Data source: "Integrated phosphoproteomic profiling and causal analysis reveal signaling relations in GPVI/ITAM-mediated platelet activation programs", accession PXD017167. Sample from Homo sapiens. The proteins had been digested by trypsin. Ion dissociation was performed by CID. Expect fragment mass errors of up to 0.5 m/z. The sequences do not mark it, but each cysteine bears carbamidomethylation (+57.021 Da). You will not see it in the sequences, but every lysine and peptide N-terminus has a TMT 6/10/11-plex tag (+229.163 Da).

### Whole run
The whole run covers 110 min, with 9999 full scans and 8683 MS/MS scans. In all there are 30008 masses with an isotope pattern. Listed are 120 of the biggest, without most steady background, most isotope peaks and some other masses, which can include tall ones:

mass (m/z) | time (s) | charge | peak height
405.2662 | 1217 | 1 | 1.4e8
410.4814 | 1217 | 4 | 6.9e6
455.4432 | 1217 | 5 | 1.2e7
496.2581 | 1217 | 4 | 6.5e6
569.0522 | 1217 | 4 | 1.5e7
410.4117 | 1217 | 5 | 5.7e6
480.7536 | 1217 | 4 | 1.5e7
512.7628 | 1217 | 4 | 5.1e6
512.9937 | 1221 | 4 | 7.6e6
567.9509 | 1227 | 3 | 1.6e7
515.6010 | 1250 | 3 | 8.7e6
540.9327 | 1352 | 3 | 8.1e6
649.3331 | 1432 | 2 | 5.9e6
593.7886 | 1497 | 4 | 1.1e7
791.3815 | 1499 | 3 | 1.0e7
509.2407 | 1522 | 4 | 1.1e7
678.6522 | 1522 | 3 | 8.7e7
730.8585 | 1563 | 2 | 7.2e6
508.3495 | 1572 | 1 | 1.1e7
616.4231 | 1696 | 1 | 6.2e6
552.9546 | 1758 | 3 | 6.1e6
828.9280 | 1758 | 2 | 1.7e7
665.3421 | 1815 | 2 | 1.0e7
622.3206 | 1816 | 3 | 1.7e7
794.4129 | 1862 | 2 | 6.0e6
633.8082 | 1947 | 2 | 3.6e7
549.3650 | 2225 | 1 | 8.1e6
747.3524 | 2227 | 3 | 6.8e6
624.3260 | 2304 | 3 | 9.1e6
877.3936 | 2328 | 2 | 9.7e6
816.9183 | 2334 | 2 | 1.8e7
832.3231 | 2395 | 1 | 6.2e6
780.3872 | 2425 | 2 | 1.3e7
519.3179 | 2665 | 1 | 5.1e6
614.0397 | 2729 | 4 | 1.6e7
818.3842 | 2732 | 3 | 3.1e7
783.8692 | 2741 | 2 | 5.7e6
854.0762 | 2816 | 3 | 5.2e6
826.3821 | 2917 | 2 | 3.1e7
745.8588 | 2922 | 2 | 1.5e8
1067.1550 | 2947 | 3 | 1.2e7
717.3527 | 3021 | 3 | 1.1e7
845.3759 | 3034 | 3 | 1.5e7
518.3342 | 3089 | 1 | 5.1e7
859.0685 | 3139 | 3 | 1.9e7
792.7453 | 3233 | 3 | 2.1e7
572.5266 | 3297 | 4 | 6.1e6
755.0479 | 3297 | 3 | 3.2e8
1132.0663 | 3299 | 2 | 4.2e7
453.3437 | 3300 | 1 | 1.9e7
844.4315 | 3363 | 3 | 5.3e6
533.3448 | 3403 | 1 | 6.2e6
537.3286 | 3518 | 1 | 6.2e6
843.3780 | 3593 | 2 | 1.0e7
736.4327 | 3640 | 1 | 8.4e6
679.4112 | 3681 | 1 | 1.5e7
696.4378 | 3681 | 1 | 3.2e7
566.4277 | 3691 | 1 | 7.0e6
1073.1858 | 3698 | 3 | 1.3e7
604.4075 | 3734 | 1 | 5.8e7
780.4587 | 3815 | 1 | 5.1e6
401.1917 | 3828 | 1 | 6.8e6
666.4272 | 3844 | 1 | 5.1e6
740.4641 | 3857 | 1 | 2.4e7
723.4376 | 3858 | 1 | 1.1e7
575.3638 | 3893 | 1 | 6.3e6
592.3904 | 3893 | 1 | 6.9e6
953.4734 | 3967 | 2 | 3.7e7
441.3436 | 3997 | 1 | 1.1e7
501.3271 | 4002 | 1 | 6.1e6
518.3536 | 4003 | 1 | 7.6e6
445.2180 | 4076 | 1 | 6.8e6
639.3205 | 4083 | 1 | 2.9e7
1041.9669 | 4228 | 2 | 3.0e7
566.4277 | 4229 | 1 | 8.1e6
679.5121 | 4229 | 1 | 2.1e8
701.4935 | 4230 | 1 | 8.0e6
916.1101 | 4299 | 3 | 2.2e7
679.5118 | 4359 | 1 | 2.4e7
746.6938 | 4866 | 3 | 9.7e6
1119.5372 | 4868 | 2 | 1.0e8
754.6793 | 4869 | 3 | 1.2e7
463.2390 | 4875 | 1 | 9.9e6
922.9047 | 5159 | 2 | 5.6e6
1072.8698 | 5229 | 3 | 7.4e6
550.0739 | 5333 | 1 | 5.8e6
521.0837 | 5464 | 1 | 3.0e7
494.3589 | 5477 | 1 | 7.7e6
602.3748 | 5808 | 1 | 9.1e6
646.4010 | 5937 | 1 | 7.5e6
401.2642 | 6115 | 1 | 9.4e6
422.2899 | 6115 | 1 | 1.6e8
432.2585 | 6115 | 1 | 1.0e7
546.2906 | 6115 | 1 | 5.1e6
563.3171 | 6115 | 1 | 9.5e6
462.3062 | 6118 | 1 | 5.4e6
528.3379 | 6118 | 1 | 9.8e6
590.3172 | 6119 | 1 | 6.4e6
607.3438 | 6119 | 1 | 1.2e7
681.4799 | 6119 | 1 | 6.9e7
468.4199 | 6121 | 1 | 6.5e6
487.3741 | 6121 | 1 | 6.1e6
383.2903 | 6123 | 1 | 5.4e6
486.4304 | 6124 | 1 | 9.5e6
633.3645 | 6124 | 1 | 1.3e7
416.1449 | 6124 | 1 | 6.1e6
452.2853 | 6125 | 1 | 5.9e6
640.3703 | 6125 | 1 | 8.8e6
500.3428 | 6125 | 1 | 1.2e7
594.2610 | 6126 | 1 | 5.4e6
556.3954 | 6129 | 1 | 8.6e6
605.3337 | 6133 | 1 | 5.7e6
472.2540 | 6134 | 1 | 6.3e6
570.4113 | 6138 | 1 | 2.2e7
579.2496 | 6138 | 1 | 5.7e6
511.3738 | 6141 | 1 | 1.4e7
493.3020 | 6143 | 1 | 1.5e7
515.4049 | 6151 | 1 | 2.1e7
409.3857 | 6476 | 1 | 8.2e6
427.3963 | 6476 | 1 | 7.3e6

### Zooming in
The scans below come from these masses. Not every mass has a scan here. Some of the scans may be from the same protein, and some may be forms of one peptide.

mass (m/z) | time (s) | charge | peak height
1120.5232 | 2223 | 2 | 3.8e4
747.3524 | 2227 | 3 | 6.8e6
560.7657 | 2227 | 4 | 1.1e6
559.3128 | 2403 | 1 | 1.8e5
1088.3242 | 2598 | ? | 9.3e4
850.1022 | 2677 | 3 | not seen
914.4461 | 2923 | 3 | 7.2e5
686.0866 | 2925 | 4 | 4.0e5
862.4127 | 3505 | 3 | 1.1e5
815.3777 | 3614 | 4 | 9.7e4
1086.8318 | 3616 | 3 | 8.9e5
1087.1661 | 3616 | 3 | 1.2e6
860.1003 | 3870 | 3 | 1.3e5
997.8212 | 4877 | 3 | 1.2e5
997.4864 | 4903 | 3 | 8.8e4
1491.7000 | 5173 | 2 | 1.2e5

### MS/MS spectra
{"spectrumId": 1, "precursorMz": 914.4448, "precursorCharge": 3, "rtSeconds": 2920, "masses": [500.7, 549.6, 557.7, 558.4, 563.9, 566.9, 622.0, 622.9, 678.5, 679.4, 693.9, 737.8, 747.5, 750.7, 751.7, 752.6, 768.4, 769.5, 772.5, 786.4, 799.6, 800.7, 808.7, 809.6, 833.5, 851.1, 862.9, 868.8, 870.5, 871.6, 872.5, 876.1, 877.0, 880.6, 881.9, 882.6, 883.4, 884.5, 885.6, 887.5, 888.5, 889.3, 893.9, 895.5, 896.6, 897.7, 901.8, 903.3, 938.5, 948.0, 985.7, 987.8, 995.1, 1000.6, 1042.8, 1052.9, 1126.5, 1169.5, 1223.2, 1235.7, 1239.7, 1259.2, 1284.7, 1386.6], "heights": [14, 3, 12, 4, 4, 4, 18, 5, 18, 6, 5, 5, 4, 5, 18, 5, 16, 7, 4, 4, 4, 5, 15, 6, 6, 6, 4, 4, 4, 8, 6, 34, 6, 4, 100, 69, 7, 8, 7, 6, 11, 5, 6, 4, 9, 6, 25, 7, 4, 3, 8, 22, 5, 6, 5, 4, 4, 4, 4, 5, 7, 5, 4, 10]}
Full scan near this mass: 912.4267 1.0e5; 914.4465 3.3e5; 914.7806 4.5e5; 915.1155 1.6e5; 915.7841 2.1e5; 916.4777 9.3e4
Assignments:
- 768.4: y(6)
- 1126.5: y(8) +Y(+79.97)D
- 1239.7: y(9) +L
- 1386.6: y(10) +F
- 693.9: y(10)^2
- 985.7: y(15)^2
- 772.5: b(4)
- 1000.6: b(6) +LN(+0.98)
- 557.7: b(7)^2 +N
- 622.0: b(8)^2 +Q
- 678.5: b(9)^2 +L
- 808.7: b(11)^2 +FL
- 987.8: b(13)^2 +Y(+79.97)D
- 500.7: b(6)^2 or y(11)^3
- 769.5: y(6) 13C
Assignment: RQEELN(+0.98)NQLFLY(+79.97)DTHQNLR
Confidence: 85%
Source protein: 1-phosphatidylinositol 4,5-bisphosphate phosphodiesterase gamma-2 (PLCG2, P16885)

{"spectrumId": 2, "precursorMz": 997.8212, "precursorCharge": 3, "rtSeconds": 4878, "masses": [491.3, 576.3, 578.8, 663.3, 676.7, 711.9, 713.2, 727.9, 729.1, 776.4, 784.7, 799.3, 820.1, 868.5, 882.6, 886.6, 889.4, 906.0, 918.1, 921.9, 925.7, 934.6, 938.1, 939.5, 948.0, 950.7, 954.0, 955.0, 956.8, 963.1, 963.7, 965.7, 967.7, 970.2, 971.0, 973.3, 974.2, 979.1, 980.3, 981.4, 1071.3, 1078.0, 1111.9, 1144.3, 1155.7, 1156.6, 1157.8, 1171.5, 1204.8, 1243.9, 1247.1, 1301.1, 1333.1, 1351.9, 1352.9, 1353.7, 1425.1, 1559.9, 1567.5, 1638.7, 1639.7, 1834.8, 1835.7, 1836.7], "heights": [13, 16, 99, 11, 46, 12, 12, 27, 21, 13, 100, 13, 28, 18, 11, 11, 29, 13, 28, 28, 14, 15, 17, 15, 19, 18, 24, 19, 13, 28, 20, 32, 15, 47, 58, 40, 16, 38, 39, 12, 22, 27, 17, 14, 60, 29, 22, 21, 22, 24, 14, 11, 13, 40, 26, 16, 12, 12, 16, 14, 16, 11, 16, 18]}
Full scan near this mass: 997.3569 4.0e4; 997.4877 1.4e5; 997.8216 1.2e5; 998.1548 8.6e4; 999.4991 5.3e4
Assignments:
- 663.3: y(5)
- 776.4: y(6) +L
- 1155.7: y(10)
- 578.8: y(10)^2
- 1351.9: y(12) +PV
- 676.7: y(12)^2
- 711.9: y(13)^2 +A
- 1171.5: b(7)
- 784.7: b(11)^2
- 1638.7: b(12) +A
- 820.1: b(12)^2
- 868.5: b(13)^2 +P
- 1834.8: b(14) +V
- 918.1: b(14)^2
- 1156.6: y(10) 13C
- 1352.9: y(12) 13C
- 1639.7: b(12) 13C
- 1835.7: b(14) 13C
Assignment: EDPIY(+79.97)DEPEGLAPVPPQGLYDLPR as its M+2 isotope
Confidence: 90%
Source protein: Docking protein 1 (DOK1, Q99704)

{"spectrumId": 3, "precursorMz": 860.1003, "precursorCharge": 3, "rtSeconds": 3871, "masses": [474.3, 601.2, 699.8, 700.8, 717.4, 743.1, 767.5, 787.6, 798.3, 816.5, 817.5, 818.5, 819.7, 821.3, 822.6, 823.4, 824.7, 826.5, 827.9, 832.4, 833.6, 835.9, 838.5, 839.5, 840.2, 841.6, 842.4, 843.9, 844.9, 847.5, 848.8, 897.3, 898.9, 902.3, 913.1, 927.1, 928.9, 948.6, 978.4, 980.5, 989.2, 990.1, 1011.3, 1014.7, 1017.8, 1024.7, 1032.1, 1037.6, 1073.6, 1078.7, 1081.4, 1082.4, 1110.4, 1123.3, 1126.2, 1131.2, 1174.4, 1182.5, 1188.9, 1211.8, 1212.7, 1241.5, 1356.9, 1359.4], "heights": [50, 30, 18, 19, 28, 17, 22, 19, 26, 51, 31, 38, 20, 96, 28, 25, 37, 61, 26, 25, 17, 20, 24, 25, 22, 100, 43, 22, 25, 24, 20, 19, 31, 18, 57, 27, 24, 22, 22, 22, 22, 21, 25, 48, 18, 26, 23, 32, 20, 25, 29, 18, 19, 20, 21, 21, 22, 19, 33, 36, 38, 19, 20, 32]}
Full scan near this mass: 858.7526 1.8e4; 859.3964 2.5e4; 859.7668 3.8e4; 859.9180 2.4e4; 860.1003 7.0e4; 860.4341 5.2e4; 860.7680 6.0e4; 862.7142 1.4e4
Assignments:
- 474.3: y(8)^2
- 824.7: y(14)^2
- 989.2: y(17)^2 +SQI
- 1110.4: y(19)^2 +LE
- 601.2: b(3) +ELE
- 816.5: b(5) +SQ
- 1123.3: b(17)^2
- 798.3: b(5)-H2O
- 817.5: b(5) 13C
Assignment: ELESQISELQEDLESERASR as its M+1 isotope
Confidence: 65%
Source protein: Myosin-9 (MYH9, P35579), if the peptide is right

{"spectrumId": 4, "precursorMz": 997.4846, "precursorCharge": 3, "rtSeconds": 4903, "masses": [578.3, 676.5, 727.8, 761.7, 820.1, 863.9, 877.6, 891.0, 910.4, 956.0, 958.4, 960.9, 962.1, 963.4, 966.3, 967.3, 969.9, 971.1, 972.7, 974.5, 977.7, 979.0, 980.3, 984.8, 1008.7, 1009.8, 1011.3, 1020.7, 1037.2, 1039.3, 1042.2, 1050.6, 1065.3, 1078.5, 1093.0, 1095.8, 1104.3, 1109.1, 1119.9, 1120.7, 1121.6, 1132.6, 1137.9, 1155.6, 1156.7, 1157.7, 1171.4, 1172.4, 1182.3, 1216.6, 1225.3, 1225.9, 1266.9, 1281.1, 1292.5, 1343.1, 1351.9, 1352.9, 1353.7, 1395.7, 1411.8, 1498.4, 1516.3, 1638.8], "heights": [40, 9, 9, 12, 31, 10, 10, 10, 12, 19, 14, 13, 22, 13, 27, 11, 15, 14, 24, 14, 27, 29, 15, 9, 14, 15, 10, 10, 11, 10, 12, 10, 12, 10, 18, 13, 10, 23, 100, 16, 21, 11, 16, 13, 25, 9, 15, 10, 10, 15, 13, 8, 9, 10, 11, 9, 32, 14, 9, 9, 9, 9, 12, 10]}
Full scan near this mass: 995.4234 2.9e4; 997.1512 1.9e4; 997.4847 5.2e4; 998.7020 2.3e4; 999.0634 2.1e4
Assignments:
- 1155.6: y(10)
- 578.3: y(10)^2
- 1351.9: y(12) +PV
- 676.5: y(12)^2
- 974.5: y(18)^2
- 1171.4: b(7)
- 1638.8: b(12)
- 820.1: b(12)^2
- 1172.4: b(7) 13C
- 1352.9: y(12) 13C
Assignment: EDPIY(+79.97)DEPEGLAPVPPQGLYDLPR as its M+1 isotope
Confidence: 60%
Source protein: Docking protein 1 (DOK1, Q99704), if the peptide is right

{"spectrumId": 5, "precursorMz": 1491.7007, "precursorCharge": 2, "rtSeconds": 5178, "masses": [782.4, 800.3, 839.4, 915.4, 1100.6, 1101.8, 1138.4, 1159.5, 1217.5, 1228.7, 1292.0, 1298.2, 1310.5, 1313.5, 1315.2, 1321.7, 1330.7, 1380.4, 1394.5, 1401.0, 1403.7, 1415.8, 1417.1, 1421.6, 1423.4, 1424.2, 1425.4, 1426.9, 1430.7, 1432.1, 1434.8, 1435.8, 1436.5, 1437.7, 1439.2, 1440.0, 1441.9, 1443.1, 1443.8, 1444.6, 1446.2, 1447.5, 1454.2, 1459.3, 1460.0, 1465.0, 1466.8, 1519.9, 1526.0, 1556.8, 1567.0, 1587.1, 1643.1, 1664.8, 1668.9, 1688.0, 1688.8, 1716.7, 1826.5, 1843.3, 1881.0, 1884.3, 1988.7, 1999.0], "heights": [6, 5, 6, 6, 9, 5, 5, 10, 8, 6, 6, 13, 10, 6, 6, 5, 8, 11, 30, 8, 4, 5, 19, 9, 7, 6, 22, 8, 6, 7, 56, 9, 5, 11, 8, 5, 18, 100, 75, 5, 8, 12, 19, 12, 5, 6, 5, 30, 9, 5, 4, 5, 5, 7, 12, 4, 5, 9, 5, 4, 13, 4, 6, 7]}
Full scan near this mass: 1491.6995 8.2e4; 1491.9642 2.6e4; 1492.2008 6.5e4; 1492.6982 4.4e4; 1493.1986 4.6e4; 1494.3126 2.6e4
Assignments:
- 800.3: y(6)
- 1217.5: y(10)
- 1330.7: y(11) +L
- 1100.6: b(8)
- 1228.7: b(10) +GA
- 782.4: y(6)-H2O
- 1313.5: y(11)-NH3
- 1443.1: prec-H3PO4^2
- 1101.8: b(8) 13C
Assignment: GLISEEELGASVAS(+79.97)LSSENPY(+79.97)ATIR
Confidence: 35%
Other candidates: GLISEEELGAS(+79.97)VASLSSENPY(+79.97)ATIR (30%); GLISEEELGAS(+79.97)VASLSSENPYAT(+79.97)IR (10%); GLISEEELGASVAS(+79.97)LSSENPYAT(+79.97)IR (5%)
Source protein: Platelet endothelial aggregation receptor 1 (PEAR1, Q5VY43), if the peptide is right

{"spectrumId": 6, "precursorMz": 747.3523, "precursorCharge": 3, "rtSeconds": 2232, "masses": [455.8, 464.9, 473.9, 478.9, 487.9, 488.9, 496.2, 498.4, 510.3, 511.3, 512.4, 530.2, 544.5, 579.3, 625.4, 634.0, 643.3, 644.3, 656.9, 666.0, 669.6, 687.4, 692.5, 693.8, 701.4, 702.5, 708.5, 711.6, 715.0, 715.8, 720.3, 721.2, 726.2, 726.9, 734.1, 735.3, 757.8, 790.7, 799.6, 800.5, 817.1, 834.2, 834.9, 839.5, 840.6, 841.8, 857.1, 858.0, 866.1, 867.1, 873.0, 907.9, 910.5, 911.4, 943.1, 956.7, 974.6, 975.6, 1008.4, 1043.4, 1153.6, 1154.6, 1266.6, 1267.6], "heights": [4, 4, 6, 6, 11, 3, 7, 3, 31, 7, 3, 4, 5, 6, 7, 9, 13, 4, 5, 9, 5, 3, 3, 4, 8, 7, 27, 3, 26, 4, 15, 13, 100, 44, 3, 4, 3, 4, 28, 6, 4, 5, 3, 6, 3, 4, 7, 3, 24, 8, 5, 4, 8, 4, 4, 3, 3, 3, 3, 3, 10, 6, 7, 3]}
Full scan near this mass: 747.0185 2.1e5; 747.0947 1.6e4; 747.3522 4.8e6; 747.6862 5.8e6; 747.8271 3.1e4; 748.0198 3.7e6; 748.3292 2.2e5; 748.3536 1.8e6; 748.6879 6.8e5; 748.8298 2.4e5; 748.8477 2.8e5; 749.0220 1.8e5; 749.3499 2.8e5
Assignments:
- 510.3: y(4)
- 726.2: y(6) +TD
- 839.5: y(7) +I
- 910.5: y(8) +A
- 455.8: y(8)^2
- 1153.6: y(9) +Y(+79.97)
- 1266.6: y(10) +I
- 634.0: y(10)^2
- 873.0: y(14)^2
- 496.2: b(2) +HE
- 643.3: b(3) +M(+15.99)
- 974.6: b(6) +PPH
- 487.9: b(6)^2
- 666.0: b(8)^2 +IY(+79.97)
- 701.4: b(9)^2 +A
- 866.1: b(12)^2 +ITD
- 708.5: y(6)-H2O
- 799.6: y(13)^2 or b(11)-H2O^2
- 511.3: y(4) 13C
- 644.3: b(3) 13C
- 840.6: y(7) 13C
- 911.4: y(8) 13C
- 1154.6: y(9) 13C
- 1267.6: y(10) 13C
Assignment: HEM(+15.99)PPHIY(+79.97)AITDTAYR
Confidence: 99%
Source protein: Myosin-9 (MYH9, P35579)

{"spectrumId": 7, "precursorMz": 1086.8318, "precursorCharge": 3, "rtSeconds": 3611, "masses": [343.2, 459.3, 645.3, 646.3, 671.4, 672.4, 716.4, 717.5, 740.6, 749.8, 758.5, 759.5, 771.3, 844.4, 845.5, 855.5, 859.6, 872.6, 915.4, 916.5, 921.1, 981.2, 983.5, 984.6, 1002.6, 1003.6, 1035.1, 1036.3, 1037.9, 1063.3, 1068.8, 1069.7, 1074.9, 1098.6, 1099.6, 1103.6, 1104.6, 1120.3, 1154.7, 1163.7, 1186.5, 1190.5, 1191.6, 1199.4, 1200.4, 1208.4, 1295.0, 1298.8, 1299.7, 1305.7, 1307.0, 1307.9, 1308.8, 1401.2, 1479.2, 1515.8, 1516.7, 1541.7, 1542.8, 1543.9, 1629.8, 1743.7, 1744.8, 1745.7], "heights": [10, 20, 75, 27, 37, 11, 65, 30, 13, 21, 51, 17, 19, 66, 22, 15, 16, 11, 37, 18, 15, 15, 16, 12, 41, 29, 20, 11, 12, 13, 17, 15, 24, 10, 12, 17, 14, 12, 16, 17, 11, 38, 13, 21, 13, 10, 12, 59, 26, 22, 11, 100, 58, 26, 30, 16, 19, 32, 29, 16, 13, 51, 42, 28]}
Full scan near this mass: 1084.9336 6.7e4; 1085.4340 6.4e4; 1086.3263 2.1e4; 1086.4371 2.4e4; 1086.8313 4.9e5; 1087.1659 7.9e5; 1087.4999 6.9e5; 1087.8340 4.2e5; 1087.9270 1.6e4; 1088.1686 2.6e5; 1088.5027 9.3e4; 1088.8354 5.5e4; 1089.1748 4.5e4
Assignments:
- 459.3: y(4)
- 645.3: y(6) +GE
- 716.4: y(7) +A
- 844.4: y(8) +Q
- 915.4: y(9) +A
- 1002.6: y(10) +S
- 1103.6: y(11) +T
- 1190.5: y(12) +S
- 1305.7: y(13) +D
- 1515.8: y(15) +PL
- 758.5: y(15)^2
- 859.6: y(17)^2 +SD
- 981.2: y(18)^2 +Y(+79.97)
- 1037.9: y(19)^2 +L
- 1295.0: y(24)^2
- 343.2: b(1) +I
- 671.4: b(4) +APC
- 855.5: b(6) +PS
- 983.5: b(7) +Q
- 1098.6: b(8) +D
- 1541.7: b(11) +SLY(+79.97)
- 1743.7: b(13) +SD
- 872.6: b(13)^2
- 921.1: b(14)^2 +P
- 1035.1: b(16)^2 +LD
- 1208.4: b(20)^2
- 1307.9: b(22)^2 +QA
- 1163.7: b(19)-H2O^2
- 1298.8: b(22)-H2O^2 or b(10)
- 646.3: y(6) 13C
- 672.4: b(4) 13C
- 717.5: y(7) 13C
- 845.5: y(8) 13C
- 916.5: y(9) 13C
- 984.6: b(7) 13C
- 1003.6: y(10) 13C
- 1104.6: y(11) 13C
- 1191.6: y(12) 13C
- 1744.8: b(13) 13C
Assignment: IAPCPSQDSLY(+79.97)SDPLDSTSAQAGEGVQR
Confidence: 95%
Source protein: Docking protein 1 (DOK1, Q99704)

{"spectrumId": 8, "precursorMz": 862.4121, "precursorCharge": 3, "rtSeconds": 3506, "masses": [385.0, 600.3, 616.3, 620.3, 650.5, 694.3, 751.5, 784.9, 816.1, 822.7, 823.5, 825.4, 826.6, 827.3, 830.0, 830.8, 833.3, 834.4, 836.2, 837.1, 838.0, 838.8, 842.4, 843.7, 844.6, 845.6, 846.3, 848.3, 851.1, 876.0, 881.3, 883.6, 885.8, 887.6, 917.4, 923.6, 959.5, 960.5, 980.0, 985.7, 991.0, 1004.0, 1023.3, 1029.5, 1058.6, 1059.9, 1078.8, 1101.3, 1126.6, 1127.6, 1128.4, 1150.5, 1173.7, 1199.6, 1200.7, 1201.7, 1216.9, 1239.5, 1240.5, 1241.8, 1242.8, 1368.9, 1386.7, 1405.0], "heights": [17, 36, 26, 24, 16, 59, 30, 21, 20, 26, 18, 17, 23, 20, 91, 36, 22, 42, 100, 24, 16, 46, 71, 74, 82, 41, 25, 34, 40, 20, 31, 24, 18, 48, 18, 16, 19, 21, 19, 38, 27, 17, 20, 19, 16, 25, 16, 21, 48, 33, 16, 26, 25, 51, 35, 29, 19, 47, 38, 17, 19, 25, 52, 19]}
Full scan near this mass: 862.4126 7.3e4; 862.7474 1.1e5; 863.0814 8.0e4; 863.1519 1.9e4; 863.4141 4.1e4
Assignments:
- 385.0: y(6)^2
- 883.6: y(7) +D
- 1126.6: y(8) +Y(+79.97)
- 1239.5: y(9) +L
- 620.3: y(9)^2
- 1386.7: y(10) +F
- 694.3: y(10)^2
- 985.7: y(15)^2
- 616.3: b(3) +QEE
- 844.6: b(5) +LN(+0.98)
- 1199.6: b(8) +NQL
- 751.5: y(6)-NH3
- 845.6: b(5) 13C
- 1127.6: y(8) 13C
- 1200.7: b(8) 13C
- 1240.5: y(9) 13C
Assignment: QEELN(+0.98)NQLFLY(+79.97)DTHQNLR
Confidence: 25%
Other candidates: QEELNN(+0.98)QLFLY(+79.97)DTHQNLR (5%)
Source protein: 1-phosphatidylinositol 4,5-bisphosphate phosphodiesterase gamma-2 (PLCG2, P16885), if the peptide is right

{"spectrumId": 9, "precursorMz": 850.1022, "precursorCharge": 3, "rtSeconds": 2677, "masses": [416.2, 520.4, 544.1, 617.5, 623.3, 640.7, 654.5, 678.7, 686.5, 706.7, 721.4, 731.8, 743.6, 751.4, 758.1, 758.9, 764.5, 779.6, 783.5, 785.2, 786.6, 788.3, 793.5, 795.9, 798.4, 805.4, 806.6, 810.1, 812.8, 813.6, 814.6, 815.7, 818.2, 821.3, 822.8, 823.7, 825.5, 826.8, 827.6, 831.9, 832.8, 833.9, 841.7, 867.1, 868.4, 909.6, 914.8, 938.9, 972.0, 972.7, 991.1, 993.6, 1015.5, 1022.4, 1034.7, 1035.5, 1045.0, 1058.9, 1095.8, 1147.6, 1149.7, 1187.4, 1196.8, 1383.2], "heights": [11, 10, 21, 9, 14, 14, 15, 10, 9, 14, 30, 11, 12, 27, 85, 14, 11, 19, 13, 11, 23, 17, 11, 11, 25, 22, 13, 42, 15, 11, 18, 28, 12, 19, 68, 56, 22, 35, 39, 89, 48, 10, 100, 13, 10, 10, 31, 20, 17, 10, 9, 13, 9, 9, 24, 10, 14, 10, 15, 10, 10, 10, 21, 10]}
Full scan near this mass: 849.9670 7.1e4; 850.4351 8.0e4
Assignments:
- 520.4: y(3) +SGK
- 721.4: y(5) +NS
- 1034.7: y(8) +EIA
- 1149.7: y(9) +D
- 686.5: b(4)
- 815.7: b(5) +E
- 544.1: b(7)^2 +RD
- 758.1: b(11)^2
- 822.8: b(12)^2 +E
- 914.8: b(14)^2 +IA
- 1058.9: b(17)^2 +NSS
- 798.4: b(5)-NH3
Assignment: QAQQ(+0.98)ERDELADEIANSSGK
Confidence: 45%
Other candidates: QAQ(+0.98)QERDELADEIANSSGK (35%); Q(+0.98)AQQERDELADEIANSSGK (15%)
Source protein: Myosin-9 (MYH9, P35579)

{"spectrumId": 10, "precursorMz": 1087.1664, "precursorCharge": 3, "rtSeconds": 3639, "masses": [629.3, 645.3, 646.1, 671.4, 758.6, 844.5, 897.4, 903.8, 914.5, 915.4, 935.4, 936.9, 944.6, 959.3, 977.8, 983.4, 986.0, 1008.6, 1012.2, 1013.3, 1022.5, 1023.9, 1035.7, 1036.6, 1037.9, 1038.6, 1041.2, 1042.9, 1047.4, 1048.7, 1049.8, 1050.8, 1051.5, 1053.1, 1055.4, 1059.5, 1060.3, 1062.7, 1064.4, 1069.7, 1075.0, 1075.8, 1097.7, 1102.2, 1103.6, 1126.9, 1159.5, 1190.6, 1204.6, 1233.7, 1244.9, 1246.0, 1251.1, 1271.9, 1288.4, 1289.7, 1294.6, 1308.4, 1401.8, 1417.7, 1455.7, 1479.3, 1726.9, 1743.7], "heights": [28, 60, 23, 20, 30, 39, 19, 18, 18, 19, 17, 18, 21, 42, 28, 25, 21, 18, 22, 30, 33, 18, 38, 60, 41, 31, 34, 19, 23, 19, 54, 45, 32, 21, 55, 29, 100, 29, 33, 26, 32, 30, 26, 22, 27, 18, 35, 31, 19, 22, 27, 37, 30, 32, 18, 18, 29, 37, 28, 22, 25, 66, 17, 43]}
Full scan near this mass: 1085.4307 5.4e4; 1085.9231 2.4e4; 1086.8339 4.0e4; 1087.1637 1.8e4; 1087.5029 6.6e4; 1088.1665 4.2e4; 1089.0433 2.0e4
Assignments:
- 645.3: y(6)
- 844.5: y(8) +QA
- 915.4: y(9) +A
- 1103.6: y(11) +TS
- 1190.6: y(12) +S
- 758.6: y(15)^2 +PLD
- 1037.9: y(19)^2
- 1246.0: y(23)^2
- 1294.6: y(24)^2 +P
- 671.4: b(4)
- 983.4: b(7) +PSQ
- 1743.7: b(13)
- 977.8: b(15)^2 +PL
- 1271.9: b(21)^2
- 897.4: y(9)-H2O
- 1069.7: b(17)-H2O^2
- 646.1: y(6) 13C
Assignment: IAPCPSQDSLY(+79.97)SDPLDSTSAQAGEGVQR as its M+1 isotope
Confidence: 60%
Other candidates: IAPCPSQDS(+79.97)LYSDPLDSTSAQAGEGVQR as its M+1 isotope (15%); IAPCPS(+79.97)QDSLYSDPLDSTSAQAGEGVQR as its M+1 isotope (10%); IAPCPSQDSLYS(+79.97)DPLDSTSAQAGEGVQR as its M+1 isotope (5%)
Source protein: Docking protein 1 (DOK1, Q99704)

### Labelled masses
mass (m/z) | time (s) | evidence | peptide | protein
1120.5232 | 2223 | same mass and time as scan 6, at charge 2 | HEM(+15.99)PPHIY(+79.97)AITDTAYR | MYH9
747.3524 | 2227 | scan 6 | HEM(+15.99)PPHIY(+79.97)AITDTAYR | MYH9
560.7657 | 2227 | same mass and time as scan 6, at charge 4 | HEM(+15.99)PPHIY(+79.97)AITDTAYR | MYH9
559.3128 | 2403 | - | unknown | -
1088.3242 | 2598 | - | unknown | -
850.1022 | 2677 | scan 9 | QAQQ(+0.98)ERDELADEIANSSGK (site uncertain) | MYH9
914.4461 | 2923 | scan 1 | RQEELN(+0.98)NQLFLY(+79.97)DTHQNLR | PLCG2
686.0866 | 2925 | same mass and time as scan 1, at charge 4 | RQEELN(+0.98)NQLFLY(+79.97)DTHQNLR | PLCG2
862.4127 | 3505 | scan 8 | QEELN(+0.98)NQLFLY(+79.97)DTHQNLR (only a guess) | PLCG2, if the peptide is right
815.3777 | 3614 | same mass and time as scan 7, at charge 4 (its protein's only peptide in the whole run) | IAPCPSQDSLY(+79.97)SDPLDSTSAQAGEGVQR | DOK1 (rests on one peptide)
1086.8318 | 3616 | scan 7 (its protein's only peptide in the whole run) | IAPCPSQDSLY(+79.97)SDPLDSTSAQAGEGVQR | DOK1 (rests on one peptide)
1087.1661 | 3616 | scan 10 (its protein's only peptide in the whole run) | IAPCPSQDSLY(+79.97)SDPLDSTSAQAGEGVQR as its M+1 isotope (site uncertain) | DOK1 (rests on one peptide)
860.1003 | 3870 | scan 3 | ELESQISELQEDLESERASR as its M+1 isotope (uncertain) | MYH9, if the peptide is right
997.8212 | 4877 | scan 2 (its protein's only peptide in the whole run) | EDPIY(+79.97)DEPEGLAPVPPQGLYDLPR as its M+2 isotope | DOK1 (rests on one peptide)
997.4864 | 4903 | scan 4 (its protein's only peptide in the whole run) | EDPIY(+79.97)DEPEGLAPVPPQGLYDLPR as its M+1 isotope (uncertain) | DOK1, if the peptide is right (rests on one peptide)
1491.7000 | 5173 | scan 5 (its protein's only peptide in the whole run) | GLISEEELGASVAS(+79.97)LSSENPY(+79.97)ATIR (only a guess) | PEAR1, if the peptide is right (rests on one peptide)

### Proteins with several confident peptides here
- Scans 2, 7 and 10: 2 peptides of Docking protein 1 (DOK1, Q99704). These scans cover residues 305-332 and 358-381 of its 481 residues. Scan 4 may belong here too.
- Scans 6 and 9: 2 peptides of Myosin-9 (MYH9, P35579). These scans cover residues 144-159 and 1698-1716 of its 1960 residues. Scan 3 may belong here too.